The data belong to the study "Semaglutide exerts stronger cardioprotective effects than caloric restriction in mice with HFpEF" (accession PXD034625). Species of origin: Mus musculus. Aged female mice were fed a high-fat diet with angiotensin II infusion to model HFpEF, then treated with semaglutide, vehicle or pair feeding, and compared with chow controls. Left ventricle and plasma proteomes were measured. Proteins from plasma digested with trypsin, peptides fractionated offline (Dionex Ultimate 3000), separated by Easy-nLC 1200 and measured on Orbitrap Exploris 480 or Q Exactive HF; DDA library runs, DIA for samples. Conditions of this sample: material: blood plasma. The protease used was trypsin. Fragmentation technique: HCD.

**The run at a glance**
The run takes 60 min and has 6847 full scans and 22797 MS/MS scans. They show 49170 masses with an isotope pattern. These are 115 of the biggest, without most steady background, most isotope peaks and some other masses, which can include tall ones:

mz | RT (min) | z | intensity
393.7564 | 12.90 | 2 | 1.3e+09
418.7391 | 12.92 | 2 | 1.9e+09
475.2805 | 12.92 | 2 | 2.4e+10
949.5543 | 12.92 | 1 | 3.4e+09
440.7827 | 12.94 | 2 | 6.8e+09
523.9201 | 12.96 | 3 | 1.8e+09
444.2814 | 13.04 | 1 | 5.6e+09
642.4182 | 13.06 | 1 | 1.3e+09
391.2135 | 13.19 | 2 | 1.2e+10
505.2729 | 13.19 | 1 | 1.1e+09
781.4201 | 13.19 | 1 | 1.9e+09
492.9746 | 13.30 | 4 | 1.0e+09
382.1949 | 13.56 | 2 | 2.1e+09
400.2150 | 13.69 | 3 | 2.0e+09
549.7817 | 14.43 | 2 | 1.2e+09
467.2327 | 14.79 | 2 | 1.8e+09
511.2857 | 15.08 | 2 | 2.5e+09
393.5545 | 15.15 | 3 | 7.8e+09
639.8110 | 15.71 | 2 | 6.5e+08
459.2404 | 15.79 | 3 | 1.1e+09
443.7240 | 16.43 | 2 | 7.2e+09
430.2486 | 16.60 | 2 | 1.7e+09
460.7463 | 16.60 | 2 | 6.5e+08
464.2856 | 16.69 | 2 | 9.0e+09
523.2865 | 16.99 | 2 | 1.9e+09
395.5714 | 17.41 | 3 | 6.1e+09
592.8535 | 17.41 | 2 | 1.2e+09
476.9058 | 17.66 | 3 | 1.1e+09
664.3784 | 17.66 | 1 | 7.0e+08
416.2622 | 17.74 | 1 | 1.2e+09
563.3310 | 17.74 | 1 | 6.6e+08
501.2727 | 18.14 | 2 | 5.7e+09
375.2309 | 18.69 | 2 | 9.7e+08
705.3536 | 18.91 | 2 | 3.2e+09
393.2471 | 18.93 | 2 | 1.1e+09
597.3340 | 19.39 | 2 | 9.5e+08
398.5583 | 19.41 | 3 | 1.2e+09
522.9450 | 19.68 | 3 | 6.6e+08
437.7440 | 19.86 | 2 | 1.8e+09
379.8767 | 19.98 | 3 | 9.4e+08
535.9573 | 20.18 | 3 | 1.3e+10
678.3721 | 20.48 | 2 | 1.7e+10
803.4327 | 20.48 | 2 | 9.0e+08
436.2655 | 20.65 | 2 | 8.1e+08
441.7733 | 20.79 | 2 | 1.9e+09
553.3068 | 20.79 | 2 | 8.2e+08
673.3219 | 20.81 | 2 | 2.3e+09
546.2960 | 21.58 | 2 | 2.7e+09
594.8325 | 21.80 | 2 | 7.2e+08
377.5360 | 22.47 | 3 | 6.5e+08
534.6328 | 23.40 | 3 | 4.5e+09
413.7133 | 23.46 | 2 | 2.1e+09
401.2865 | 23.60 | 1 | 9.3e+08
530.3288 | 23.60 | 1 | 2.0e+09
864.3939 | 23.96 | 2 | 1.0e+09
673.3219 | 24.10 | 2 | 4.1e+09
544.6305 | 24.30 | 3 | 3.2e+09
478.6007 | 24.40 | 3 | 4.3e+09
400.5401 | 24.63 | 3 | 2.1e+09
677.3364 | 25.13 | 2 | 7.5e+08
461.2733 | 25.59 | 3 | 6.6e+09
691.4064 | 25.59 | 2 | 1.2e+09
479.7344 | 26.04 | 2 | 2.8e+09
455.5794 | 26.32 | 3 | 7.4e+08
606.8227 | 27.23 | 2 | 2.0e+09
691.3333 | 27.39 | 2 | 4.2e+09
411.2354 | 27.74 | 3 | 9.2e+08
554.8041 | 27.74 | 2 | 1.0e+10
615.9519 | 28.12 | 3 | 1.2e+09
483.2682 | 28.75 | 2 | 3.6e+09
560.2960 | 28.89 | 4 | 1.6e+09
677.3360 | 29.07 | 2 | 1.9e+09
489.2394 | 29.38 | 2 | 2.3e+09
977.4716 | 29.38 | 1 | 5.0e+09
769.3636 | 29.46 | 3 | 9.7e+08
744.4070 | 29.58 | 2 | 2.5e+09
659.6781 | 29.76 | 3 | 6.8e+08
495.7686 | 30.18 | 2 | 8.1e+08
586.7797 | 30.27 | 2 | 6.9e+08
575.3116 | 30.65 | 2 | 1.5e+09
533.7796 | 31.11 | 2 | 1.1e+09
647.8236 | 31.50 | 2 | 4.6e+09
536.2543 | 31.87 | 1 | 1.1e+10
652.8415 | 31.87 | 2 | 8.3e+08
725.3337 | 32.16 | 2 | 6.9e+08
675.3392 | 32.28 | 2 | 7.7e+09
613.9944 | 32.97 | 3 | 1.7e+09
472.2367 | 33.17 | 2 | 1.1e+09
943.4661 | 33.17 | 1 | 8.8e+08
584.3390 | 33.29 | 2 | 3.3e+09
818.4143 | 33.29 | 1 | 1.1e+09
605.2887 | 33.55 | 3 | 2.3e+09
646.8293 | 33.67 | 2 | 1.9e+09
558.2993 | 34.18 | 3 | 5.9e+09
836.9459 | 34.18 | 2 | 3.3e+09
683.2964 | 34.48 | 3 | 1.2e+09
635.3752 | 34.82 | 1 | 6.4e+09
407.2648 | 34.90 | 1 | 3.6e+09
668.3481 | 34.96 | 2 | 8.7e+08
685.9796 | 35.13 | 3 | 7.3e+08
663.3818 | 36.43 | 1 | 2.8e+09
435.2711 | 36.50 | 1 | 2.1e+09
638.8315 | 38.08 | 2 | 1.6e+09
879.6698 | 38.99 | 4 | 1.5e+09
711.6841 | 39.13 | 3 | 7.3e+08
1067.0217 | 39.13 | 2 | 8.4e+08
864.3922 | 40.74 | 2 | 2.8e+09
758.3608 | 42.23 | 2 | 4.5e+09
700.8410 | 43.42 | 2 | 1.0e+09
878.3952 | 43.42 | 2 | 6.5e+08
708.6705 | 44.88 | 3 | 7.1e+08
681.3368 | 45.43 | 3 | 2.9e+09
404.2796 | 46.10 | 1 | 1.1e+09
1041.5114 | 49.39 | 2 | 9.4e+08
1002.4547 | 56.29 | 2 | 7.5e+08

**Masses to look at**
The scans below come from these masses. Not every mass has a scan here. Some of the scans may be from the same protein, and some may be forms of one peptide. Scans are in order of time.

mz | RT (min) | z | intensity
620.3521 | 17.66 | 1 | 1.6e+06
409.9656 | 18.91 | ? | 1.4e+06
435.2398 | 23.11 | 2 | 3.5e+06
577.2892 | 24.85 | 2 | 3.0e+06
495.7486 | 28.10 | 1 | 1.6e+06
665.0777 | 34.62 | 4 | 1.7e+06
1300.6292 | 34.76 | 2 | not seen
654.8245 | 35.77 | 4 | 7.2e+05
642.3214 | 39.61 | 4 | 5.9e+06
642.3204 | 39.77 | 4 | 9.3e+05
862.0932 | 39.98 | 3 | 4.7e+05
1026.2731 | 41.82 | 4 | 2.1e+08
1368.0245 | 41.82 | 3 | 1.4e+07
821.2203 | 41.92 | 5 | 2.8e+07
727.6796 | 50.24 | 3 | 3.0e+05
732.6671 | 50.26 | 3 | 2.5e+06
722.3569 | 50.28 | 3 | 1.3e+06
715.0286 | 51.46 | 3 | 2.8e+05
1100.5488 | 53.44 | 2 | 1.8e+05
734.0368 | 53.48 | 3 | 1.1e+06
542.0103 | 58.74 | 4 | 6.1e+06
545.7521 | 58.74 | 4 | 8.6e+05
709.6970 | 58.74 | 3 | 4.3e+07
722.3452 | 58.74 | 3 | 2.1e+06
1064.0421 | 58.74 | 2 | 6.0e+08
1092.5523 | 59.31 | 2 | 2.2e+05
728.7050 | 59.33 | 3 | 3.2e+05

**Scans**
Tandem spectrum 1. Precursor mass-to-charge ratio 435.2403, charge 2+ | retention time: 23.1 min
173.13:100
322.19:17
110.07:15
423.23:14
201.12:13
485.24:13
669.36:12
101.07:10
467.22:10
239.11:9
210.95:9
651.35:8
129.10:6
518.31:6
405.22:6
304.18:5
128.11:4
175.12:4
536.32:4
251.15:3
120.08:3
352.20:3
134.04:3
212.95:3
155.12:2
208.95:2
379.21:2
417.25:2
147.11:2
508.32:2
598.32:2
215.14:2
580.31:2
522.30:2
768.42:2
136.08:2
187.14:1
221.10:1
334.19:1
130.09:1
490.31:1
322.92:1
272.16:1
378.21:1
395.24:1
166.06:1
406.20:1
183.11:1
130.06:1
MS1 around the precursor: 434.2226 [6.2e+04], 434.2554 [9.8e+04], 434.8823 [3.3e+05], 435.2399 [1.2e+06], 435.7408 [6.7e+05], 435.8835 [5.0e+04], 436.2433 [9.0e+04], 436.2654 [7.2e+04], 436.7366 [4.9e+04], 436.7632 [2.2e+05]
Explained peaks: 134.04 is y1, 485.24 is y4, 598.32 is y5, 669.36 is y6, 768.42 is y7, 201.12 is b2, 272.16 is b3, 522.30 is b5, 467.22 is y4-H2O, 580.31 is y5-H2O, 651.35 is y6-H2O, 183.11 is b2-H2O, 173.13 is a2, 187.14 is internal TL-CO, 215.14 is internal TL, 221.10 is internal HT-H2O, 239.11 is internal HT, 251.15 is internal IH, 322.19 is internal AIH, 334.19 is internal IHT-H2O, 352.20 is internal IHT, 423.23 is internal AIHT, 110.07 is immonium H
Best match: TVAIHTLD
Probability: 99%
Source protein: Complement C3 (C3, P01027)

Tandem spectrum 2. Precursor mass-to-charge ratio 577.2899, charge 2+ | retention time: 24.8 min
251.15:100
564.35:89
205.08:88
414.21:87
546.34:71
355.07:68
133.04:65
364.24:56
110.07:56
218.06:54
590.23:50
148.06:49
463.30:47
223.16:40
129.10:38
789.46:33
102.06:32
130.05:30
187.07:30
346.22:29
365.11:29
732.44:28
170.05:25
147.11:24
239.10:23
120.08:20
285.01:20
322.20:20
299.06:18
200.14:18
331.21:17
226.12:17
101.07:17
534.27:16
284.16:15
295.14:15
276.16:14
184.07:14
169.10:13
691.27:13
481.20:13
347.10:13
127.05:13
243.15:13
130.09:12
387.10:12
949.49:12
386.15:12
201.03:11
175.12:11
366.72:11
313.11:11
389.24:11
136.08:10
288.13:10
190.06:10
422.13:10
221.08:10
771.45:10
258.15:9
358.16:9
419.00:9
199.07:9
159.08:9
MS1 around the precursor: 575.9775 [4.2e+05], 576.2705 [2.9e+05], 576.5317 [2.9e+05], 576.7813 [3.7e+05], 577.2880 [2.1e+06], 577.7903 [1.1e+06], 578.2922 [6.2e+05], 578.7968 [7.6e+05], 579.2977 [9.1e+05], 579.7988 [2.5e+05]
Explained peaks: 148.06 is y1, 205.08 is y2, 365.11 is y3, 422.13 is y4, 590.23 is y6, 691.27 is y7, 251.15 is b2, 364.24 is b3, 463.30 is b4, 564.35 is b5, 331.21 is b6^2, 732.44 is b7, 366.72 is b7^2, 789.46 is b8, 949.49 is b9, 130.05 is y1-H2O, 187.07 is y2-H2O, 347.10 is y3-H2O, 346.22 is b3-H2O, 546.34 is b5-H2O, 322.20 is b6-H2O^2, 771.45 is b8-H2O, 223.16 is a2, 169.10 is internal PA, 190.06 is internal GC(cam)-CO, 218.06 is internal GC(cam), 226.12 is internal PAG, 386.15 is internal PAGC(cam), 102.06 is immonium E, 110.07 is immonium H, 133.04 is immonium C(cam)
Best match: HLIVTPAGC(cam)GE
Probability: 99%
Source protein: Complement C3 (C3, P01027)

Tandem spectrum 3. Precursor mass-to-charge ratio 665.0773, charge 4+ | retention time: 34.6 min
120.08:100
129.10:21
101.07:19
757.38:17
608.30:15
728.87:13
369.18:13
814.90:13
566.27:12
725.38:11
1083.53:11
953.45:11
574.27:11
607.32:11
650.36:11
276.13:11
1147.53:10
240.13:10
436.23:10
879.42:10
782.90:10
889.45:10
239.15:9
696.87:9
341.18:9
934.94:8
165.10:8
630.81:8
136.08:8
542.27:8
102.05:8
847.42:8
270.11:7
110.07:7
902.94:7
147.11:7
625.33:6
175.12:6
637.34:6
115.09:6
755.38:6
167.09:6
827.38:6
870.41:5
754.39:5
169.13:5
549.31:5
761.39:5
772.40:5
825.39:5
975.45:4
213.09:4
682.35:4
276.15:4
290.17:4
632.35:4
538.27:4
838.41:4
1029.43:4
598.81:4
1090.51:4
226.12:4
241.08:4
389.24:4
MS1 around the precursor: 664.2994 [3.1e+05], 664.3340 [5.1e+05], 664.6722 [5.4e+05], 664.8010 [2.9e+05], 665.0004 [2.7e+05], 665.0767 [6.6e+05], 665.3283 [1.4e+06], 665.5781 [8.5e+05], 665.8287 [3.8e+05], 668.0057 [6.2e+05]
Explained peaks: 175.12 is y1, 436.23 is y4, 549.31 is y5, 825.39 is y7, 953.45 is y8, 1147.53 is y9, 574.27 is y9^2, 630.81 is y10^2, 728.87 is y12^2, 757.38 is y13^2, 814.90 is y14^2, 879.42 is y15^2, 625.33 is b6, 772.40 is b7, 632.35 is y6-CH4SO, 761.39 is y7-CH4SO, 889.45 is y8-CH4SO, 1083.53 is y9-CH4SO, 542.27 is y9-CH4SO^2, 598.81 is y10-CH4SO^2, 696.87 is y12-CH4SO^2, 725.38 is y13-CH4SO^2, 782.90 is y14-CH4SO^2, 847.42 is y15-CH4SO^2, 870.41 is y15-H2O^2, 934.94 is y16-NH3^2, 239.15 is b2-H2O, 240.13 is b2-NH3, 120.08 is b2-H2O^2, 226.12 is b4-H2O^2, 607.32 is b6-H2O, 608.30 is b6-NH3, 754.39 is b7-H2O, 755.38 is b7-NH3, 101.07 is a1, 213.09 is internal PD, 270.11 is internal PDG, 276.13 is internal FQ, 341.18 is internal KPD, 369.18 is internal PDGV, 102.05 is immonium E, 110.07 is immonium H
Best match: QKPDGVFQEDGPVIH(cam)QEM(ox)IGGFR
Probability: 90%
Source protein: Complement C3 (C3, P01027)

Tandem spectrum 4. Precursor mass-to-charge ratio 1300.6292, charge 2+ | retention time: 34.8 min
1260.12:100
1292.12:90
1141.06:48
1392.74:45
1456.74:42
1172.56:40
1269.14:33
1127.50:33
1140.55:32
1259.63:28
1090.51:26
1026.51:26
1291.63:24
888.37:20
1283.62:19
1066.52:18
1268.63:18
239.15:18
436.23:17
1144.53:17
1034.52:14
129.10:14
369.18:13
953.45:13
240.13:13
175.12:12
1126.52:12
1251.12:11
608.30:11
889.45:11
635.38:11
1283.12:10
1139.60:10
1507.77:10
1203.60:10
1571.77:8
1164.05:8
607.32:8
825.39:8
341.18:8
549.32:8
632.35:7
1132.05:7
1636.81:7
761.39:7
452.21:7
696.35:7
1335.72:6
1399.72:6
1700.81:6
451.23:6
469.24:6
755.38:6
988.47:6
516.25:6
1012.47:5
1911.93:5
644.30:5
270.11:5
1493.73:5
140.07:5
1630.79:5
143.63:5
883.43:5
Compared with scan 3, the neutral mass is about 57.04 Da lighter. Shared peaks include scan 3's y1, y4, y5, y7 and y8. Shifted by that mass: that scan's y9 to 1090.51.
Explained peaks: 175.12 is y1, 436.23 is y4, 549.32 is y5, 696.35 is y6, 825.39 is y7, 953.45 is y8, 1090.51 is y9, 1203.60 is y10, 1399.72 is y12, 1456.74 is y13, 1571.77 is y14, 1700.81 is y15, 988.47 is y17^2, 1066.52 is y19^2, 1172.56 is y21^2, 469.24 is b4, 1144.53 is b10, 632.35 is y6-CH4SO, 761.39 is y7-CH4SO, 889.45 is y8-CH4SO, 1026.51 is y9-CH4SO, 1139.60 is y10-CH4SO, 1335.72 is y12-CH4SO, 1392.74 is y13-CH4SO, 1507.77 is y14-CH4SO, 1636.81 is y15-CH4SO, 1911.93 is y17-CH4SO, 1034.52 is y19-CH4SO^2, 1140.55 is y21-CH4SO^2, 1164.05 is y21-NH3^2, 239.15 is b2-H2O, 240.13 is b2-NH3, 451.23 is b4-H2O, 452.21 is b4-NH3, 607.32 is b6-H2O, 608.30 is b6-NH3, 755.38 is b7-NH3, 883.43 is b8-NH3, 1012.47 is b9-NH3, 1126.52 is b10-H2O, 1127.50 is b10-NH3, 1493.73 is b14-NH3, 1630.79 is b15-NH3, 1268.63 is precursor-CH4SO^2, 1291.63 is precursor-H2O^2, 1292.12 is precursor-NH3^2, 270.11 is internal PDG, 341.18 is internal KPD, 369.18 is internal PDGV, 516.25 is internal PDGVF, 644.30 is internal PDGVFQ, 1141.06 is y21-CH4SO^2 M+1, 1269.14 is precursor-CH4SO^2 M+1
Best match: QKPDGVFQEDGPVIHQEM(ox)IGGFR
Probability: 99%
Source protein: Complement C3 (C3, P01027)

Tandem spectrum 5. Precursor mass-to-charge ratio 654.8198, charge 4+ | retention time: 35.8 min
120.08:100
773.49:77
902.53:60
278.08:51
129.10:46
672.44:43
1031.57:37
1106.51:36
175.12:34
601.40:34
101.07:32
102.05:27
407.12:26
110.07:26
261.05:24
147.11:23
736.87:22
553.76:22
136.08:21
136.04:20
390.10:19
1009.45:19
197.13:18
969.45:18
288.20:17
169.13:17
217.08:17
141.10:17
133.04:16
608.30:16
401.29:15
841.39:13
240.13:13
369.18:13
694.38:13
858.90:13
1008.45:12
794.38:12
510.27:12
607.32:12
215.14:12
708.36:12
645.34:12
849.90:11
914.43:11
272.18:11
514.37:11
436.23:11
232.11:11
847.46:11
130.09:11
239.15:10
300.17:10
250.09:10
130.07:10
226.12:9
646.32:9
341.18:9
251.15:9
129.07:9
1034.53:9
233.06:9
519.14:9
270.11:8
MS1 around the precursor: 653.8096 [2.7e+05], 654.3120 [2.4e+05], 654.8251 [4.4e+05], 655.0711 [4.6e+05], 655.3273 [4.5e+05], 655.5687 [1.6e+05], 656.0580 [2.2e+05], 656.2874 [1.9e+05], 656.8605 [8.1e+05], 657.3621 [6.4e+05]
Explained peaks: 175.12 is y1, 436.23 is y4, 841.39 is y7, 969.45 is y8, 1106.51 is y9, 553.76 is y9^2, 708.36 is y12^2, 736.87 is y13^2, 794.38 is y14^2, 858.90 is y15^2, 849.90 is y15-H2O^2, 914.43 is y16-NH3^2, 239.15 is b2-H2O, 240.13 is b2-NH3, 120.08 is b2-H2O^2, 226.12 is b4-H2O^2, 607.32 is b6-H2O, 608.30 is b6-NH3, 101.07 is a1, 270.11 is internal PDG, 341.18 is internal KPD, 369.18 is internal PDGV, 102.05 is immonium E, 110.07 is immonium H
Best match: QKPDGVFQEDGPVIHQEM(diox)IGGFR
Probability: 40%
Source protein: Complement C3 (C3, P01027), if the peptide is right

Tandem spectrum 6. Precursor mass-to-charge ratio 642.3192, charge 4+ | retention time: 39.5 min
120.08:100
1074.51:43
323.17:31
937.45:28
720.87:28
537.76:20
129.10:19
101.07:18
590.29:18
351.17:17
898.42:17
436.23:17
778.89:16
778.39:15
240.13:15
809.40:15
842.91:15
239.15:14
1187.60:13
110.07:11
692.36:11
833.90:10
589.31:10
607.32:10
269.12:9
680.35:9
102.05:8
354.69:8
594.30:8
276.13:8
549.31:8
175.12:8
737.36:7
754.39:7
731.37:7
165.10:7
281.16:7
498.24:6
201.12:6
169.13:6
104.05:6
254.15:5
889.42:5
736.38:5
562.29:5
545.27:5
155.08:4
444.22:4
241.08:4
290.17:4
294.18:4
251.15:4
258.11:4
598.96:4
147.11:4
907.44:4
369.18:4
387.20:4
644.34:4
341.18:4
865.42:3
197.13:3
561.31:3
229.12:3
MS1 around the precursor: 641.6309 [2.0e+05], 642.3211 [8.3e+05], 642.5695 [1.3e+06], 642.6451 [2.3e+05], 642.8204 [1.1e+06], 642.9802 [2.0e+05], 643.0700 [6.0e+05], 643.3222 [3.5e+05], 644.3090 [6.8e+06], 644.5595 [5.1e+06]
Against scan 4, this peptide measures about 34.00 Da lighter. The peaks in common include scan 4's y1, y4 and y5.
Explained peaks: 175.12 is y1, 436.23 is y4, 549.31 is y5, 680.35 is y6, 809.40 is y7, 937.45 is y8, 1074.51 is y9, 537.76 is y9^2, 1187.60 is y10, 594.30 is y10^2, 692.36 is y12^2, 720.87 is y13^2, 778.39 is y14^2, 842.91 is y15^2, 607.32 is b6, 754.39 is b7, 833.90 is y15-H2O^2, 898.42 is y16-NH3^2, 239.15 is b2-H2O, 240.13 is b2-NH3, 120.08 is b2-H2O^2, 589.31 is b6-H2O, 590.29 is b6-NH3, 736.38 is b7-H2O, 737.36 is b7-NH3, 865.42 is b8-NH3, 101.07 is a1, 155.08 is internal GP, 169.13 is internal PV-CO, 197.13 is internal PV, 251.15 is internal IH, 254.15 is internal GPV, 258.11 is internal QE, 276.13 is internal FQ, 323.17 is internal KPD(-h2o), 351.17 is internal PD(-h2o)GV, 369.18 is internal DGPV, 498.24 is internal PD(-h2o)GVF, 102.05 is immonium E, 104.05 is immonium M, 110.07 is immonium H, 778.89 is y14^2 M+1
Best match: QKPD(-h2o)GVFQEDGPVIHQEMIGGFR
Probability: 85%
Source protein: Complement C3 (C3, P01027)

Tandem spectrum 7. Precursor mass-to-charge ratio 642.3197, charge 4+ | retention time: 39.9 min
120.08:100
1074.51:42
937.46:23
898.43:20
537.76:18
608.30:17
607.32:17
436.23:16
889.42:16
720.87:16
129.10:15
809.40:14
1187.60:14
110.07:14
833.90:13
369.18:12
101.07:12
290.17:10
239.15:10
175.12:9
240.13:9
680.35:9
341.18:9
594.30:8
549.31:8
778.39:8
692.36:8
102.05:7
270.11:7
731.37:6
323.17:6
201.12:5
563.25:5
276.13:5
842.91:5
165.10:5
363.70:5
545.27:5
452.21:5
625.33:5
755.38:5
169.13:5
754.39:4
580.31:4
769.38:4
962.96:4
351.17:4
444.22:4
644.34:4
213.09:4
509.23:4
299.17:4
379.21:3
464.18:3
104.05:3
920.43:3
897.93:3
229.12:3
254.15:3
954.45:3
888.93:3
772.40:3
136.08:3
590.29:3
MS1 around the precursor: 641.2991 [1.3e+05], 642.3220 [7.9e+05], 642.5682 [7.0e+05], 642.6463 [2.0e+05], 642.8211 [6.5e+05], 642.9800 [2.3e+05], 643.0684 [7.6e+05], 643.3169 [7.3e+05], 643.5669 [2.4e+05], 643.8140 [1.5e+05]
The same precursor as scan 6 and at about the same time. A modification may sit on another residue here, which would move the fragments between the two sites. Recurring here: that scan's y7, y8, y9, y9^2, y10, y10^2, y12^2 and y13^2.
Explained peaks: 175.12 is y1, 379.21 is y3, 436.23 is y4, 549.31 is y5, 680.35 is y6, 809.40 is y7, 937.46 is y8, 1074.51 is y9, 537.76 is y9^2, 1187.60 is y10, 594.30 is y10^2, 692.36 is y12^2, 720.87 is y13^2, 769.38 is y14^2, 833.90 is y15^2, 897.93 is y16^2, 625.33 is b6, 772.40 is b7, 920.43 is y8-NH3, 888.93 is y16-H2O^2, 889.42 is y16-NH3^2, 962.96 is y17-NH3^2, 239.15 is b2-H2O, 240.13 is b2-NH3, 120.08 is b2-H2O^2, 452.21 is b4-NH3, 509.23 is b5-NH3, 607.32 is b6-H2O, 608.30 is b6-NH3, 754.39 is b7-H2O, 755.38 is b7-NH3, 101.07 is a1, 213.09 is internal PD, 254.15 is internal GPV, 270.11 is internal PDG, 276.13 is internal FQ, 341.18 is internal KPD, 351.17 is internal D(-h2o)GPV, 369.18 is internal PDGV, 102.05 is immonium E, 104.05 is immonium M, 110.07 is immonium H
Best match: QKPDGVFQED(-h2o)GPVIHQEMIGGFR
Probability: 60%
Runners-up: QKPDGVFQE(-h2o)DGPVIHQEMIGGFR (confidence 25%)
Source protein: Complement C3 (C3, P01027)

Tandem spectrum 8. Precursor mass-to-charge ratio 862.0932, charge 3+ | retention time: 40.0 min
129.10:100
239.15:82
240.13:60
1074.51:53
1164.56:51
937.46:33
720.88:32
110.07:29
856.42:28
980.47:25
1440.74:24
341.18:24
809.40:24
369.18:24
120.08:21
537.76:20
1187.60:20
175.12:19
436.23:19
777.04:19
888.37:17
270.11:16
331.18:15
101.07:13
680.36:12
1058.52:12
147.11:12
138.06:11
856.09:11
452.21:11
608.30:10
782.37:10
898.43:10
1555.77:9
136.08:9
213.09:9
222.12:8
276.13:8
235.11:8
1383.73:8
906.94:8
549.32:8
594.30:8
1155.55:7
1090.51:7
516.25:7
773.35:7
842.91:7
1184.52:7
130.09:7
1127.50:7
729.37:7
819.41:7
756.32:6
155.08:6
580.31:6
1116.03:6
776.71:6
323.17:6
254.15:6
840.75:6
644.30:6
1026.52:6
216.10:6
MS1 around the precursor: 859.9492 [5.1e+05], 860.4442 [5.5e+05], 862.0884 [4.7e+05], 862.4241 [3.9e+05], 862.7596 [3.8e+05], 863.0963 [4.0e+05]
Relative to scan 4, this peptide measures about 15.99 Da lighter. The peaks in common include scan 4's y1, y4 and y5. Moved by the same mass: that scan's y6 to 680.36, y7 to 809.40, y8 to 937.46, y9 to 1074.51, y10 to 1187.60.
Explained peaks: 175.12 is y1, 436.23 is y4, 549.32 is y5, 680.36 is y6, 809.40 is y7, 937.46 is y8, 1074.51 is y9, 537.76 is y9^2, 1187.60 is y10, 594.30 is y10^2, 1383.73 is y12, 1440.74 is y13, 720.88 is y13^2, 1555.77 is y14, 842.91 is y15^2, 906.94 is y16^2, 980.47 is y17^2, 1058.52 is y19^2, 1116.03 is y20^2, 1164.56 is y21^2, 776.71 is y21^3, 819.41 is y22^3, 898.43 is y16-NH3^2, 1155.55 is y21-H2O^2, 239.15 is b2-H2O, 240.13 is b2-NH3, 120.08 is b2-H2O^2, 452.21 is b4-NH3, 608.30 is b6-NH3, 1127.50 is b10-NH3, 1184.52 is b11-NH3, 101.07 is a1, 856.09 is precursor-H2O^3, 856.42 is precursor-NH3^3, 155.08 is internal GP, 213.09 is internal PD, 254.15 is internal GPV, 270.11 is internal PDG, 276.13 is internal FQ, 341.18 is internal KPD, 369.18 is internal PDGV, 516.25 is internal PDGVF, 644.30 is internal PDGVFQ, 110.07 is immonium H
Best match: QKPDGVFQEDGPVIHQEMIGGFR
Probability: 99%
Source protein: Complement C3 (C3, P01027)

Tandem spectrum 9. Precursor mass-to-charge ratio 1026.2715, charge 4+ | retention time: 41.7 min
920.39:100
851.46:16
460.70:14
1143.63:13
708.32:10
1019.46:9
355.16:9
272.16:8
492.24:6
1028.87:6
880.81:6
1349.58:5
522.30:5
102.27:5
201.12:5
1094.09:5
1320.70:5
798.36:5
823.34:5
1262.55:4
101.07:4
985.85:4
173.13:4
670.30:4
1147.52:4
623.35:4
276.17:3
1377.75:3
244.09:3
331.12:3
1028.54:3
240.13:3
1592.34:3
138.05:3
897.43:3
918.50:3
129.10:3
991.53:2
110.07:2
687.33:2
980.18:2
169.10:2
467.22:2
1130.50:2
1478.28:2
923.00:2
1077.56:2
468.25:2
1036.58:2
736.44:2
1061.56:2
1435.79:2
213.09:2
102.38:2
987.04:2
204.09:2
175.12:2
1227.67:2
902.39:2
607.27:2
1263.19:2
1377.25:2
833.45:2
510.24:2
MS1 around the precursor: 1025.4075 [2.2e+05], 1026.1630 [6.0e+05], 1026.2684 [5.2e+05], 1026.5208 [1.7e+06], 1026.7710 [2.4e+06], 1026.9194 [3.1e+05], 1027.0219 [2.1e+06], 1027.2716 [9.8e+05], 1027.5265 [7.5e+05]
Relative to scan 1, this peptide measures about 3232.59 Da heavier. Shared peaks include that scan's b2, b3 and b5.
Explained peaks: 175.12 is y1, 276.17 is y2, 492.24 is y4, 607.27 is y5, 708.32 is y6, 823.34 is y7, 920.39 is y8, 460.70 is y8^2, 1019.46 is y9, 510.24 is y9^2, 1147.52 is y10, 1262.55 is y11, 1349.58 is y12, 201.12 is b2, 272.16 is b3, 522.30 is b5, 623.35 is b6, 736.44 is b7, 851.46 is b8, 1077.56 is b10, 923.00 is b18^2, 987.04 is b19^2, 1036.58 is b20^2, 1094.09 is b21^2, 1143.63 is b22^2, 1227.67 is b24^2, 1263.19 is b25^2, 1320.70 is b26^2, 880.81 is b26^3, 1377.25 is b27^2, 918.50 is b27^3, 1478.28 is b29^2, 985.85 is b29^3, 1028.54 is b30^3, 1061.56 is b31^3, 902.39 is y8-H2O, 1130.50 is y10-NH3, 833.45 is b8-H2O, 173.13 is a2, 169.10 is internal PA, 213.09 is internal DP, 240.13 is internal PAA, 244.09 is internal DQ, 331.12 is internal SDQ, 355.16 is internal PAAD, 467.22 is internal HTLD, 468.25 is internal PAADL, 101.07 is immonium Q, 110.07 is immonium H, 1028.87 is b30^3 M+1, 1377.75 is b27^2 M+1
Best match: TVAIHTLDPEKLGQGGVQKVDVPAADLSDQVPDTDSETR
Probability: 99%
Source protein: Complement C3 (C3, P01027)

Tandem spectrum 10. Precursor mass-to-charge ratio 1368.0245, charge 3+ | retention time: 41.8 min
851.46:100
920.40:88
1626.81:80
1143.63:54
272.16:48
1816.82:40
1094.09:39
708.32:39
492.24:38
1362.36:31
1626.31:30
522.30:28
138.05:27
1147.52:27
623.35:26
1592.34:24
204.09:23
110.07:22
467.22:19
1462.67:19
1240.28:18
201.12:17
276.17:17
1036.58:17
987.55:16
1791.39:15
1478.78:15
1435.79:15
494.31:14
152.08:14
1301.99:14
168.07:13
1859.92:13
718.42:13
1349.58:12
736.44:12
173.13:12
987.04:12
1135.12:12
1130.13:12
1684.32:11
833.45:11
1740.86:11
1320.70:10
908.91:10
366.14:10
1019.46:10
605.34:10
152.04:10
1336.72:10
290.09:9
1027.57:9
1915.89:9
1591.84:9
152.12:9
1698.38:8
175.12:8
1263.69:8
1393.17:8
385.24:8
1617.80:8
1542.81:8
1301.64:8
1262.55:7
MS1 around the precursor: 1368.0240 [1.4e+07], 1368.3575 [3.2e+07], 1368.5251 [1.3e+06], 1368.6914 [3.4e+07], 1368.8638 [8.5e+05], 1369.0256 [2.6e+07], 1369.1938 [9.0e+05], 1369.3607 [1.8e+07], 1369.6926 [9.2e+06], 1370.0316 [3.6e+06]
The same neutral mass as scan 9, at another charge and at about the same time. The peaks in common include that scan's y2, y4, y6, y8, y9, y10, y11 and y12.
Explained peaks: 175.12 is y1, 276.17 is y2, 492.24 is y4, 708.32 is y6, 920.40 is y8, 1019.46 is y9, 1147.52 is y10, 1262.55 is y11, 1349.58 is y12, 1462.67 is y13, 1816.82 is y17, 908.91 is y17^2, 1915.89 is y18, 1626.31 is y31^2, 201.12 is b2, 272.16 is b3, 385.24 is b4, 522.30 is b5, 623.35 is b6, 736.44 is b7, 851.46 is b8, 987.04 is b19^2, 1036.58 is b20^2, 1094.09 is b21^2, 1143.63 is b22^2, 1320.70 is b26^2, 1591.84 is b31^2, 1617.80 is y31-NH3^2, 605.34 is b6-H2O, 718.42 is b7-H2O, 833.45 is b8-H2O, 1027.57 is b20-H2O^2, 1135.12 is b22-NH3^2, 173.13 is a2, 494.31 is a5, 1362.36 is precursor-NH3^3, 467.22 is internal HTLD, 110.07 is immonium H, 987.55 is b19^2 M+1, 1592.34 is b31^2 M+1, 1626.81 is y31^2 M+1
Best match: TVAIHTLDPEKLGQGGVQKVDVPAADLSDQVPDTDSETR
Probability: 99%
Source protein: Complement C3 (C3, P01027)

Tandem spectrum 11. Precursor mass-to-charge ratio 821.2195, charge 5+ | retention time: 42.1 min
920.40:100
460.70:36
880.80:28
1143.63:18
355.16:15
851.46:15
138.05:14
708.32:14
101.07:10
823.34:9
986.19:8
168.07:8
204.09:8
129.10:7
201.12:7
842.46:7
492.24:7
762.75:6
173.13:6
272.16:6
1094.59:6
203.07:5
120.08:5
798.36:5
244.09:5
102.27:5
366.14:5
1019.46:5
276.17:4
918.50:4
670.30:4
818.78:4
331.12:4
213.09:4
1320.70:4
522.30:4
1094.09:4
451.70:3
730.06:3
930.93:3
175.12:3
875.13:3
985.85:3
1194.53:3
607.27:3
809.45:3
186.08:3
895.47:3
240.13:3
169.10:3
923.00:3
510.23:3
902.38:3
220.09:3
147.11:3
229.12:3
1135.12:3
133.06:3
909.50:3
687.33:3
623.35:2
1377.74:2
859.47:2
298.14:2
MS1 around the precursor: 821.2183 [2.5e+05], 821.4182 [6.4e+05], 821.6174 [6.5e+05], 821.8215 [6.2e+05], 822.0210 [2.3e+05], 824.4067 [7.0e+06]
The same neutral mass as scan 9, at another charge and at about the same time. Shared peaks include that scan's y4, y5, y6, y7, y8, y8^2, y9 and y9^2.
Explained peaks: 175.12 is y1, 276.17 is y2, 492.24 is y4, 607.27 is y5, 708.32 is y6, 823.34 is y7, 920.40 is y8, 460.70 is y8^2, 1019.46 is y9, 510.23 is y9^2, 201.12 is b2, 272.16 is b3, 522.30 is b5, 623.35 is b6, 851.46 is b8, 923.00 is b18^2, 1094.09 is b21^2, 1143.63 is b22^2, 762.75 is b22^3, 818.78 is b24^3, 842.46 is b25^3, 1320.70 is b26^2, 880.80 is b26^3, 918.50 is b27^3, 985.85 is b29^3, 902.38 is y8-H2O, 451.70 is y8-H2O^2, 1135.12 is b22-NH3^2, 173.13 is a2, 169.10 is internal PA, 203.07 is internal SD, 213.09 is internal DP, 229.12 is internal LD, 240.13 is internal PAA, 244.09 is internal DQ, 331.12 is internal SDQ, 355.16 is internal PAAD, 101.07 is immonium Q, 986.19 is b29^3 M+1, 1094.59 is b21^2 M+1
Best match: TVAIHTLDPEKLGQGGVQKVDVPAADLSDQVPDTDSETR
Probability: 99%
Source protein: Complement C3 (C3, P01027)

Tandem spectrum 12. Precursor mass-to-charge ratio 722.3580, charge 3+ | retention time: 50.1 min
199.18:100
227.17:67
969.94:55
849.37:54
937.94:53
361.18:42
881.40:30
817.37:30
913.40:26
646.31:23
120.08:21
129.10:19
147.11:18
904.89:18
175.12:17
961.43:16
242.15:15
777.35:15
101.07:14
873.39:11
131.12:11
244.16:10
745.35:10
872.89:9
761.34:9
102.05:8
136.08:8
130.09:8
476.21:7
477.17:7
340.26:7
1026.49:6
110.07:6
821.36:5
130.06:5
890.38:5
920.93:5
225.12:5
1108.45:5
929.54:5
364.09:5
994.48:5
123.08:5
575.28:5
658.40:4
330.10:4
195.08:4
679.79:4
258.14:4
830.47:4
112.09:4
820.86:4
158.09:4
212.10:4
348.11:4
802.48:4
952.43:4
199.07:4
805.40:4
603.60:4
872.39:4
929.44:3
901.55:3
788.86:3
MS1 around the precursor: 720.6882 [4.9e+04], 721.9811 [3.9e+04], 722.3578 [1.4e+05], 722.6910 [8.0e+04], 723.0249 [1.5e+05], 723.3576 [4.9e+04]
Explained peaks: no ion series assigned
Best match: unidentified

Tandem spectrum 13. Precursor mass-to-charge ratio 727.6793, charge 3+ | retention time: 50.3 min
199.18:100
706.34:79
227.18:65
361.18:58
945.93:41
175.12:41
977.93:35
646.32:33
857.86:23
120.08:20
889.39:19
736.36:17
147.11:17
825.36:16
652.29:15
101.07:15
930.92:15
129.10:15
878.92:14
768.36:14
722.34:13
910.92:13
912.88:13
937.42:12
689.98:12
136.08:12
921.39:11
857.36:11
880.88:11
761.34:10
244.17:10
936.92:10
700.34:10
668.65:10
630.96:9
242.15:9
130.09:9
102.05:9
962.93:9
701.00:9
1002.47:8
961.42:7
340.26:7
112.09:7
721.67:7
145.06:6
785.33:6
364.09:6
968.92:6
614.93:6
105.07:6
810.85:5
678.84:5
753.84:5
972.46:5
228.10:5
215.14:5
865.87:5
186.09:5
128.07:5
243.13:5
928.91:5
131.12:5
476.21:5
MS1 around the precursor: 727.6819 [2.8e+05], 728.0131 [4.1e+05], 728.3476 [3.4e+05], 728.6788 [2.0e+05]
Explained peaks: 175.12 is y1, 361.18 is y3, 476.21 is y4, 646.32 is y6, 761.34 is y7, 785.33 is y14^2, 857.36 is y16^2, 921.39 is y17^2, 977.93 is y18^2, 652.29 is y18^3, 689.98 is y19^3, 227.18 is b2, 340.26 is b3, 825.36 is y16-CH4SO^2, 889.39 is y17-CH4SO^2, 912.88 is y17-NH3^2, 945.93 is y18-CH4SO^2, 968.92 is y18-H2O^2, 199.18 is a2, 706.34 is precursor-CH4SO^3, 721.67 is precursor-H2O^3, 145.06 is internal GS, 186.09 is internal QG, 242.15 is internal LQ, 101.07 is immonium Q, 102.05 is immonium E, 112.09 is immonium R-NH3
Best match: IILQGSPVVQM(ox)AEDAVDGER with a potassium ion in place of a proton (+37.956 Da); the site is not settled
Probability: 40%
Source protein: Complement C3 (C3, P01027), if the peptide is right

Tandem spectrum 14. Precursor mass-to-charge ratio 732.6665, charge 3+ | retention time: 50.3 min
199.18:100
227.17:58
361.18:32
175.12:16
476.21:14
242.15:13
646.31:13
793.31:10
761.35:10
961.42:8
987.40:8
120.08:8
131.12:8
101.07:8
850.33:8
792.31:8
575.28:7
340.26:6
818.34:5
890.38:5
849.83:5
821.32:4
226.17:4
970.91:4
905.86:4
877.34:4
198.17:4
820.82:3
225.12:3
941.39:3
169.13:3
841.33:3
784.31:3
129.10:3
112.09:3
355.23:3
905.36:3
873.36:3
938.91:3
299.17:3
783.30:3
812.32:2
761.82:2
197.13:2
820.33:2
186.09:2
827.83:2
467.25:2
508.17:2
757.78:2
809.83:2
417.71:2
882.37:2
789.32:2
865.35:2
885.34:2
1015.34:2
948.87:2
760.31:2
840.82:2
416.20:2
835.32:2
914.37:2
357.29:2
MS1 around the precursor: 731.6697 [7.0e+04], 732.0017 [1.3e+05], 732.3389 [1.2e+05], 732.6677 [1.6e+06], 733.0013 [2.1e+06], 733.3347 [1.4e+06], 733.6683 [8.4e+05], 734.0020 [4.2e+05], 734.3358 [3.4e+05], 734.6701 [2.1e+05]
Explained peaks: no ion series assigned
Best match: unassigned

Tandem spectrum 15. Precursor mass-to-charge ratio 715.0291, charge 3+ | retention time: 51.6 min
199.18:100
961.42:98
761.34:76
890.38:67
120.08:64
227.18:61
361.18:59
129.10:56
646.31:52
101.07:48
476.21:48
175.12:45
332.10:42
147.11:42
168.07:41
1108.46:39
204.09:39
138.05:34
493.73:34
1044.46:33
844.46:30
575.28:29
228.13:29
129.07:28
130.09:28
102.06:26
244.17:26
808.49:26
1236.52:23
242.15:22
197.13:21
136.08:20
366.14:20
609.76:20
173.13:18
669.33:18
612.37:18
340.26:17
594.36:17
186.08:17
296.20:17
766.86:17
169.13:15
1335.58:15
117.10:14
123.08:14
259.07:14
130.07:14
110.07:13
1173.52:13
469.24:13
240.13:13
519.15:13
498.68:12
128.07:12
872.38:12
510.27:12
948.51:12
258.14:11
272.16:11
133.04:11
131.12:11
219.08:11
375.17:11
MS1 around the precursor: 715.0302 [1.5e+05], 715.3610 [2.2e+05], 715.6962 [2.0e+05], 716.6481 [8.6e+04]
Explained peaks: 175.12 is y1, 361.18 is y3, 476.21 is y4, 575.28 is y5, 646.31 is y6, 761.34 is y7, 890.38 is y8, 961.42 is y9, 1108.46 is y10, 1236.52 is y11, 1335.58 is y12, 227.18 is b2, 340.26 is b3, 612.37 is b6, 808.49 is b8, 872.38 is y8-H2O, 1044.46 is y10-CH4SO, 609.76 is y11-H2O^2, 594.36 is b6-H2O, 199.18 is a2, 169.13 is internal PV-CO, 197.13 is internal PV, 219.08 is internal M(ox)A, 228.13 is internal VQ, 242.15 is internal LQ, 296.20 is internal PVV, 375.17 is internal VQM(ox), 101.07 is immonium Q, 102.06 is immonium E
Best match: IILQGSPVVQM(ox)AEDAVDGER
Probability: 99%
Source protein: Complement C3 (C3, P01027)

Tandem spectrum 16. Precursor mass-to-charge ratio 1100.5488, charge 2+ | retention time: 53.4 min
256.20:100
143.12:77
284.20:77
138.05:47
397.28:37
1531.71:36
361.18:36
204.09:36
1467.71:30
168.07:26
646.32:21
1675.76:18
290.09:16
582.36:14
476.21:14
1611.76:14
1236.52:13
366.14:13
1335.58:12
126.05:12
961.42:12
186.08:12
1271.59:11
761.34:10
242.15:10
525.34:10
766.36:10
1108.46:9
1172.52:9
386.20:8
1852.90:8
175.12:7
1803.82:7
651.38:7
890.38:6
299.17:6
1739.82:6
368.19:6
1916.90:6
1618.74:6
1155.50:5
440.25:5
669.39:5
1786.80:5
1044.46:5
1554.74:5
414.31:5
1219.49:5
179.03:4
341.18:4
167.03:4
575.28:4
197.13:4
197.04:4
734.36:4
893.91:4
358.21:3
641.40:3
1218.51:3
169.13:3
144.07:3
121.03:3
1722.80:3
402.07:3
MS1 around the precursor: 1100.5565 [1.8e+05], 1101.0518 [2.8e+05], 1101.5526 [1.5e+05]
Against scan 15, this peptide measures about 57.02 Da heavier. Shared peaks include that scan's y5, y6, y7, y8, y9, y10, y11 and y12. Shifted by that mass: that scan's b2 to 284.20, b3 to 397.28, b6 to 669.39.
Explained peaks: 175.12 is y1, 361.18 is y3, 476.21 is y4, 575.28 is y5, 646.32 is y6, 761.34 is y7, 890.38 is y8, 961.42 is y9, 1108.46 is y10, 1236.52 is y11, 1335.58 is y12, 1531.71 is y14, 766.36 is y14^2, 1618.74 is y15, 1675.76 is y16, 1803.82 is y17, 1916.90 is y18, 284.20 is b2, 397.28 is b3, 525.34 is b4, 582.36 is b5, 669.39 is b6, 1044.46 is y10-CH4SO, 1172.52 is y11-CH4SO, 1218.51 is y11-H2O, 1219.49 is y11-NH3, 1271.59 is y12-CH4SO, 1467.71 is y14-CH4SO, 734.36 is y14-CH4SO^2, 1554.74 is y15-CH4SO, 1611.76 is y16-CH4SO, 1739.82 is y17-CH4SO, 1786.80 is y17-NH3, 1852.90 is y18-CH4SO, 651.38 is b6-H2O, 143.12 is a1, 256.20 is a2, 641.40 is a6, 169.13 is internal PV-CO, 197.13 is internal PV, 242.15 is internal LQ, 299.17 is internal LQG, 341.18 is internal GSPV, 386.20 is internal LQGS
Best match: (cam)-IILQGSPVVQM(ox)AEDAVDGER
Probability: 75%
Source protein: Complement C3 (C3, P01027), if the peptide is right

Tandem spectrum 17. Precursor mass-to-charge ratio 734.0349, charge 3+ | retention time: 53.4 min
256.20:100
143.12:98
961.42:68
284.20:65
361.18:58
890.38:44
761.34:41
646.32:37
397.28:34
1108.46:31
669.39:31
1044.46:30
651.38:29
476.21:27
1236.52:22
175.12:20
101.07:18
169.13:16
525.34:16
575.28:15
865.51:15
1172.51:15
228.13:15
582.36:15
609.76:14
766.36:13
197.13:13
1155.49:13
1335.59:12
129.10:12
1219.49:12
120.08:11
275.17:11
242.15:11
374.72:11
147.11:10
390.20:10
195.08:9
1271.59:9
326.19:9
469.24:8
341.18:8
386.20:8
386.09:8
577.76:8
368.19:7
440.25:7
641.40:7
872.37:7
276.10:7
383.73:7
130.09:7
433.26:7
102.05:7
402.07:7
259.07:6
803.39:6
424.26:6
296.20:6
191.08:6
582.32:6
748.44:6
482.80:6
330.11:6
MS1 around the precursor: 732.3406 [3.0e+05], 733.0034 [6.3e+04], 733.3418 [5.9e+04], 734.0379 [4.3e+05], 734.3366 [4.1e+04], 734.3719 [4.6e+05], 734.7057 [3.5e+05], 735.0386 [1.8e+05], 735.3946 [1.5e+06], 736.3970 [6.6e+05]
Against scan 15, this peptide measures about 57.02 Da heavier. Shared peaks include that scan's y5, y6, y7, y8, y9, y10, y11 and y12. Shifted by that mass: scan 15's b2 to 284.20, b3 to 397.28, b6 to 669.39, b8 to 865.51.
Explained peaks: 175.12 is y1, 361.18 is y3, 476.21 is y4, 575.28 is y5, 646.32 is y6, 761.34 is y7, 890.38 is y8, 961.42 is y9, 1108.46 is y10, 1236.52 is y11, 1335.59 is y12, 766.36 is y14^2, 284.20 is b2, 397.28 is b3, 525.34 is b4, 582.36 is b5, 669.39 is b6, 865.51 is b8, 872.37 is y8-H2O, 1044.46 is y10-CH4SO, 1172.51 is y11-CH4SO, 1219.49 is y11-NH3, 609.76 is y11-H2O^2, 1271.59 is y12-CH4SO, 651.38 is b6-H2O, 748.44 is b7-H2O, 143.12 is a1, 256.20 is a2, 641.40 is a6, 169.13 is internal PV-CO, 197.13 is internal PV, 228.13 is internal VQ, 242.15 is internal LQ, 276.10 is internal QM(ox), 296.20 is internal PVV, 341.18 is internal GSPV, 386.20 is internal LQGS, 424.26 is internal PVVQ, 101.07 is immonium Q, 102.05 is immonium E
Best match: (cam)-IILQGSPVVQM(ox)AEDAVDGER
Probability: 60%
Source protein: Complement C3 (C3, P01027), if the peptide is right

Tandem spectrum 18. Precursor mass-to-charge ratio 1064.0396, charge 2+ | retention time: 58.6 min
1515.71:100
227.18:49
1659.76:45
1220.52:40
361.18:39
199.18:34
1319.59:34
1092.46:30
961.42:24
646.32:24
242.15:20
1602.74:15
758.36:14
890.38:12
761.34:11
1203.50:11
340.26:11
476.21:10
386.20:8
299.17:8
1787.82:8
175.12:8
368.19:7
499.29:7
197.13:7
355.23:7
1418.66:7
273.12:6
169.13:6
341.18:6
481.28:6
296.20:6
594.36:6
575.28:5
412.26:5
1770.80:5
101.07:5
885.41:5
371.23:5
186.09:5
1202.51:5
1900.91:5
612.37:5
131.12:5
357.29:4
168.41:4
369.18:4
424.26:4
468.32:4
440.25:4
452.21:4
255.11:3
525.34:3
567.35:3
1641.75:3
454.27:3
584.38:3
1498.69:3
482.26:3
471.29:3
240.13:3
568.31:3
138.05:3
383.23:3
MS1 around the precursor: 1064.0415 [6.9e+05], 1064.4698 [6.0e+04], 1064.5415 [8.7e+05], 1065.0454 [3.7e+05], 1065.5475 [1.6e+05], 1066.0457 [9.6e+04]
Compared with scan 15, this peptide measures about 16.00 Da lighter. Shared peaks include scan 15's y1, y3, y4, y5, y6, y7, y8 and y9. Moved by the same mass: that scan's y10 to 1092.46, y11 to 1220.52, y12 to 1319.59.
Explained peaks: 175.12 is y1, 361.18 is y3, 476.21 is y4, 575.28 is y5, 646.32 is y6, 761.34 is y7, 890.38 is y8, 961.42 is y9, 1092.46 is y10, 1220.52 is y11, 1319.59 is y12, 1418.66 is y13, 1515.71 is y14, 758.36 is y14^2, 1602.74 is y15, 1659.76 is y16, 1787.82 is y17, 1900.91 is y18, 227.18 is b2, 340.26 is b3, 468.32 is b4, 525.34 is b5, 612.37 is b6, 1202.51 is y11-H2O, 1203.50 is y11-NH3, 1498.69 is y14-NH3, 1641.75 is y16-H2O, 1770.80 is y17-NH3, 885.41 is y17-H2O^2, 594.36 is b6-H2O, 199.18 is a2, 584.38 is a6, 169.13 is internal PV-CO, 186.09 is internal QG, 197.13 is internal PV, 242.15 is internal LQ, 255.11 is internal QGS-H2O, 273.12 is internal QGS, 296.20 is internal PVV, 299.17 is internal LQG, 341.18 is internal GSPV, 355.23 is internal ILQ, 383.23 is internal SPVV, 386.20 is internal LQGS, 412.26 is internal ILQG, 424.26 is internal PVVQ, 101.07 is immonium Q
Best match: IILQGSPVVQMAEDAVDGER
Probability: 99%
Source protein: Complement C3 (C3, P01027)

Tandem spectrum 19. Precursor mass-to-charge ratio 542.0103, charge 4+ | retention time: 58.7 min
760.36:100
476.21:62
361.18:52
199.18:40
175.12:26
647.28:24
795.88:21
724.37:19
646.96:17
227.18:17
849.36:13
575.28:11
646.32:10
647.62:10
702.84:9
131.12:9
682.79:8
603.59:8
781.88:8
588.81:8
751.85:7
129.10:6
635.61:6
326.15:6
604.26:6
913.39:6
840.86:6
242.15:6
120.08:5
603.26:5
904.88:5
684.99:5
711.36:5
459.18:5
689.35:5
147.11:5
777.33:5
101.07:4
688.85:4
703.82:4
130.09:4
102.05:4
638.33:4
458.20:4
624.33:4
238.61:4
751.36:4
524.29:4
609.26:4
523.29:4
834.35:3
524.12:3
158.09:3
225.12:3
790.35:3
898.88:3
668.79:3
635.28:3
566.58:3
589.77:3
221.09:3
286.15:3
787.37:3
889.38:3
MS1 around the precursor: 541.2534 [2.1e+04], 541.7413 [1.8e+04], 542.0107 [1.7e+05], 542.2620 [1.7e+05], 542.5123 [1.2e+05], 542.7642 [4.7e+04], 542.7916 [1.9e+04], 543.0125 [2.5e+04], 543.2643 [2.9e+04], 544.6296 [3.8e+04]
Explained peaks: 175.12 is y1, 361.18 is y3, 476.21 is y4, 238.61 is y4^2, 575.28 is y5, 646.32 is y6, 777.33 is y14^2, 849.36 is y16^2, 913.39 is y17^2, 227.18 is b2, 158.09 is y1-NH3, 286.15 is y2-H2O, 458.20 is y4-H2O, 459.18 is y4-NH3, 904.88 is y17-NH3^2, 199.18 is a2, 242.15 is internal LQ, 101.07 is immonium Q, 102.05 is immonium E
Best match: IILQGSPVVQMAEDAVDGER with a calcium ion in place of two protons (+37.947 Da); the site is not settled
Probability: 40%
Source protein: Complement C3 (C3, P01027), if the peptide is right

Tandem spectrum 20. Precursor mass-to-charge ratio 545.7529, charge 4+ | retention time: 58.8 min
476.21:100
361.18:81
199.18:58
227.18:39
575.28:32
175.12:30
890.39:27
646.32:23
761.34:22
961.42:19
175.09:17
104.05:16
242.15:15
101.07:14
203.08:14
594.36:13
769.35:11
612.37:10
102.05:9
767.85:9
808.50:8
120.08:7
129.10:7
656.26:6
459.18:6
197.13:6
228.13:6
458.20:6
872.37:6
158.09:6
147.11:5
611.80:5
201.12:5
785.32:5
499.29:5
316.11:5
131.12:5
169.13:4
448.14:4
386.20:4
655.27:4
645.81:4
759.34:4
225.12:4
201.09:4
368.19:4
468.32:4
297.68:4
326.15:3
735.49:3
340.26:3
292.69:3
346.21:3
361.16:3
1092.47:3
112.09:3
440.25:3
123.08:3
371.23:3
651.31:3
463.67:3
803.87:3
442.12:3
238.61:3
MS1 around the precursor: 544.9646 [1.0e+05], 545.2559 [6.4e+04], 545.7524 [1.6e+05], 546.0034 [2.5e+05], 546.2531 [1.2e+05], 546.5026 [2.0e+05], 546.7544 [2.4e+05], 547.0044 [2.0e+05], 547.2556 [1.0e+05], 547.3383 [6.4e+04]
Explained peaks: no ion series assigned
Best match: unidentified

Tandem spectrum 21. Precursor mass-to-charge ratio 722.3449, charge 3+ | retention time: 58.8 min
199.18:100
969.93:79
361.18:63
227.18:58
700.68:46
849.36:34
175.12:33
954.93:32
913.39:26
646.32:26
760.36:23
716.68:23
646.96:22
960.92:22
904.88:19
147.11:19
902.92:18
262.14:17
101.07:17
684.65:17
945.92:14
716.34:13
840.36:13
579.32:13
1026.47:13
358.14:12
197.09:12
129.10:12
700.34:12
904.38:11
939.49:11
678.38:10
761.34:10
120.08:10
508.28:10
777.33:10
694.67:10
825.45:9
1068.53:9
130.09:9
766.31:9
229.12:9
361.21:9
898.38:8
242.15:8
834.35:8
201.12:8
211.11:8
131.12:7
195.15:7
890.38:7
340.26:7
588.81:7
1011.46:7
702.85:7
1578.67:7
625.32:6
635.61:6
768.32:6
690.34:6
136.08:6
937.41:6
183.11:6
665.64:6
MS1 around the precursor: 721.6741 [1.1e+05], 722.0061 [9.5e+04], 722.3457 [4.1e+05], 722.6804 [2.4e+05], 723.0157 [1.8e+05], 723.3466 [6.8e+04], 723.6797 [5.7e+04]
Explained peaks: 175.12 is y1, 361.18 is y3, 646.32 is y6, 761.34 is y7, 777.33 is y14^2, 849.36 is y16^2, 913.39 is y17^2, 969.93 is y18^2, 646.96 is y18^3, 1026.47 is y19^2, 684.65 is y19^3, 227.18 is b2, 340.26 is b3, 768.32 is y14-H2O^2, 840.36 is y16-H2O^2, 904.38 is y17-H2O^2, 904.88 is y17-NH3^2, 960.92 is y18-H2O^2, 199.18 is a2, 716.34 is precursor-H2O^3, 716.68 is precursor-NH3^3, 242.15 is internal LQ, 101.07 is immonium Q
Best match: IILQGSPVVQMAEDAVDGER + a calcium ion in place of two protons (+37.947 Da) (site open)
Probability: 40%
Source protein: Complement C3 (C3, P01027), if the peptide is right

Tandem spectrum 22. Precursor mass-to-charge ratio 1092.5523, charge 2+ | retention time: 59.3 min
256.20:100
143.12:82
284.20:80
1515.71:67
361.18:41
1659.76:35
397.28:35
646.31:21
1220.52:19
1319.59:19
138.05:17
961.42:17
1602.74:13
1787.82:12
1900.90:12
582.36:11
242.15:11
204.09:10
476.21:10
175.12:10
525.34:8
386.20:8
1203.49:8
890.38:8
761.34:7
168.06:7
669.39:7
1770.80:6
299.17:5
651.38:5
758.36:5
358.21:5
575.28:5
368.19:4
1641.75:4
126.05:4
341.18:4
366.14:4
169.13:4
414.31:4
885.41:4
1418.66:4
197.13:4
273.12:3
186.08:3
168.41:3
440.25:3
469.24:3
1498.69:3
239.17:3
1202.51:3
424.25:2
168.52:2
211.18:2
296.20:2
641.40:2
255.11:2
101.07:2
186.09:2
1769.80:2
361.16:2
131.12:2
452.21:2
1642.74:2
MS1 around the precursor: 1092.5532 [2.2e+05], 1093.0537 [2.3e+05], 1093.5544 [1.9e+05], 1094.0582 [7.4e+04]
Relative to scan 18, this peptide measures about 57.03 Da heavier. Recurring here: that scan's y12, y13, y14, y14^2, y15, y16, y17 and y18. Shifted by that mass: that scan's b2 to 284.20, b3 to 397.28, b4 to 525.34, b5 to 582.36, b6 to 669.39.
Explained peaks: 175.12 is y1, 361.18 is y3, 476.21 is y4, 575.28 is y5, 646.31 is y6, 761.34 is y7, 890.38 is y8, 961.42 is y9, 1220.52 is y11, 1319.59 is y12, 1418.66 is y13, 1515.71 is y14, 758.36 is y14^2, 1602.74 is y15, 1659.76 is y16, 1787.82 is y17, 1900.90 is y18, 284.20 is b2, 397.28 is b3, 525.34 is b4, 582.36 is b5, 669.39 is b6, 1202.51 is y11-H2O, 1203.49 is y11-NH3, 1498.69 is y14-NH3, 1641.75 is y16-H2O, 1642.74 is y16-NH3, 1769.80 is y17-H2O, 1770.80 is y17-NH3, 885.41 is y17-H2O^2, 651.38 is b6-H2O, 143.12 is a1, 256.20 is a2, 641.40 is a6, 169.13 is internal PV-CO, 186.09 is internal QG, 197.13 is internal PV, 242.15 is internal LQ, 255.11 is internal QGS-H2O, 273.12 is internal QGS, 296.20 is internal PVV, 299.17 is internal LQG, 341.18 is internal GSPV, 386.20 is internal LQGS, 424.25 is internal PVVQ, 101.07 is immonium Q
Best match: (cam)-IILQGSPVVQMAEDAVDGER
Probability: 70%
Source protein: Complement C3 (C3, P01027), if the peptide is right

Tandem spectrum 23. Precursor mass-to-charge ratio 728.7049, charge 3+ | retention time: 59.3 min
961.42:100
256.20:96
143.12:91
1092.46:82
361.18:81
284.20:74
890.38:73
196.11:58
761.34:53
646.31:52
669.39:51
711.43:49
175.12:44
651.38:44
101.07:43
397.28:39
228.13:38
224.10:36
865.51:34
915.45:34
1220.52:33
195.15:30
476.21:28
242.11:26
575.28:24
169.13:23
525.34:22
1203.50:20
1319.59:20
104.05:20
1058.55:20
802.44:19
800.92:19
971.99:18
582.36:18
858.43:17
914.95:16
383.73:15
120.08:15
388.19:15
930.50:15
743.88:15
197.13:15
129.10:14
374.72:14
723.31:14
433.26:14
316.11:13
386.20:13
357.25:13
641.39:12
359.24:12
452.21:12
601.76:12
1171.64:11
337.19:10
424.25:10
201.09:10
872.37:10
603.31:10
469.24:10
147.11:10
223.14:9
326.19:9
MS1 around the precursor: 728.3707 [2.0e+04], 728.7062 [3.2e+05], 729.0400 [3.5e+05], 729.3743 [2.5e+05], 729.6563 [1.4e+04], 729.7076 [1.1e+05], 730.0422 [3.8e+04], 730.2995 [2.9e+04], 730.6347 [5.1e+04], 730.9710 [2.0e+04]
Against scan 18, this peptide measures about 57.03 Da heavier. Shared peaks include that scan's y5, y6, y7, y8, y9, y10, y11 and y12. Moved by the same mass: scan 18's b2 to 284.20, b3 to 397.28, b4 to 525.34, b5 to 582.36, b6 to 669.39.
Explained peaks: 175.12 is y1, 361.18 is y3, 476.21 is y4, 575.28 is y5, 646.31 is y6, 761.34 is y7, 890.38 is y8, 961.42 is y9, 1092.46 is y10, 1220.52 is y11, 1319.59 is y12, 284.20 is b2, 397.28 is b3, 525.34 is b4, 582.36 is b5, 669.39 is b6, 865.51 is b8, 872.37 is y8-H2O, 1203.50 is y11-NH3, 601.76 is y11-H2O^2, 651.38 is b6-H2O, 143.12 is a1, 256.20 is a2, 641.39 is a6, 169.13 is internal PV-CO, 197.13 is internal PV, 201.09 is internal AE, 224.10 is internal GSP-H2O, 228.13 is internal VQ, 242.11 is internal GSP, 316.11 is internal AED, 386.20 is internal LQGS, 424.25 is internal PVVQ, 101.07 is immonium Q, 104.05 is immonium M
Best match: (cam)-IILQGSPVVQMAEDAVDGER
Probability: 70%
Source protein: Complement C3 (C3, P01027), if the peptide is right

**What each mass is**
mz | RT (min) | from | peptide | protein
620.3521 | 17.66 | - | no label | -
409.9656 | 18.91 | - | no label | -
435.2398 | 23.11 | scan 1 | TVAIHTLD | C3
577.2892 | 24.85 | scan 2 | HLIVTPAGC(cam)GE | C3
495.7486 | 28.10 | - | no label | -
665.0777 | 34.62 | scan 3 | QKPDGVFQEDGPVIH(cam)QEM(ox)IGGFR | C3
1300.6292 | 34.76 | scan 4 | QKPDGVFQEDGPVIHQEM(ox)IGGFR | C3
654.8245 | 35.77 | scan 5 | QKPDGVFQEDGPVIHQEM(diox)IGGFR (only a guess) | C3, if the peptide is right
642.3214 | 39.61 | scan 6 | QKPD(-h2o)GVFQEDGPVIHQEMIGGFR | C3
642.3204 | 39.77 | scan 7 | QKPDGVFQED(-h2o)GPVIHQEMIGGFR (site uncertain) | C3
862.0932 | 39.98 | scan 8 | QKPDGVFQEDGPVIHQEMIGGFR | C3
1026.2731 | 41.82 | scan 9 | TVAIHTLDPEKLGQGGVQKVDVPAADLSDQVPDTDSETR | C3
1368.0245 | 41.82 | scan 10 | TVAIHTLDPEKLGQGGVQKVDVPAADLSDQVPDTDSETR | C3
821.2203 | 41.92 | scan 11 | TVAIHTLDPEKLGQGGVQKVDVPAADLSDQVPDTDSETR | C3
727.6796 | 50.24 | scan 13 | IILQGSPVVQM(ox)AEDAVDGER, carrying a potassium ion in place of a proton (+37.956 Da) at an undetermined site (only a guess) | C3, if the peptide is right
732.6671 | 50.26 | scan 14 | no label | -
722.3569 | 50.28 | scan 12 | no label | -
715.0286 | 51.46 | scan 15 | IILQGSPVVQM(ox)AEDAVDGER | C3
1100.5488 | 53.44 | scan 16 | (cam)-IILQGSPVVQM(ox)AEDAVDGER (uncertain) | C3, if the peptide is right
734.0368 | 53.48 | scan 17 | (cam)-IILQGSPVVQM(ox)AEDAVDGER (uncertain) | C3, if the peptide is right
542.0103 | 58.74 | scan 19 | IILQGSPVVQMAEDAVDGER + a calcium ion in place of two protons (+37.947 Da) (site open) (only a guess) | C3, if the peptide is right
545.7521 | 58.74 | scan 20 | no label | -
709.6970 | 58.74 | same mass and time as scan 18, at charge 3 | IILQGSPVVQMAEDAVDGER | C3
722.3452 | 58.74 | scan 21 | IILQGSPVVQMAEDAVDGER, carrying a calcium ion in place of two protons (+37.947 Da) at an undetermined site (only a guess) | C3, if the peptide is right
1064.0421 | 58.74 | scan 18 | IILQGSPVVQMAEDAVDGER | C3
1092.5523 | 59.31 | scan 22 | (cam)-IILQGSPVVQMAEDAVDGER (uncertain) | C3, if the peptide is right
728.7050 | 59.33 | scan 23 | (cam)-IILQGSPVVQMAEDAVDGER (uncertain) | C3, if the peptide is right

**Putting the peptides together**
- Scans 1, 2, 3, 4, 6, 7, 8, 9, 10, 11, 15 and 18: 5 peptides of Complement C3 (C3, P01027). These scans cover residues 941-999, 1002-1012 and 1112-1134 of its 1663 residues. Scans 5, 13, 16, 17, 19, 21, 22 and 23 may belong here too.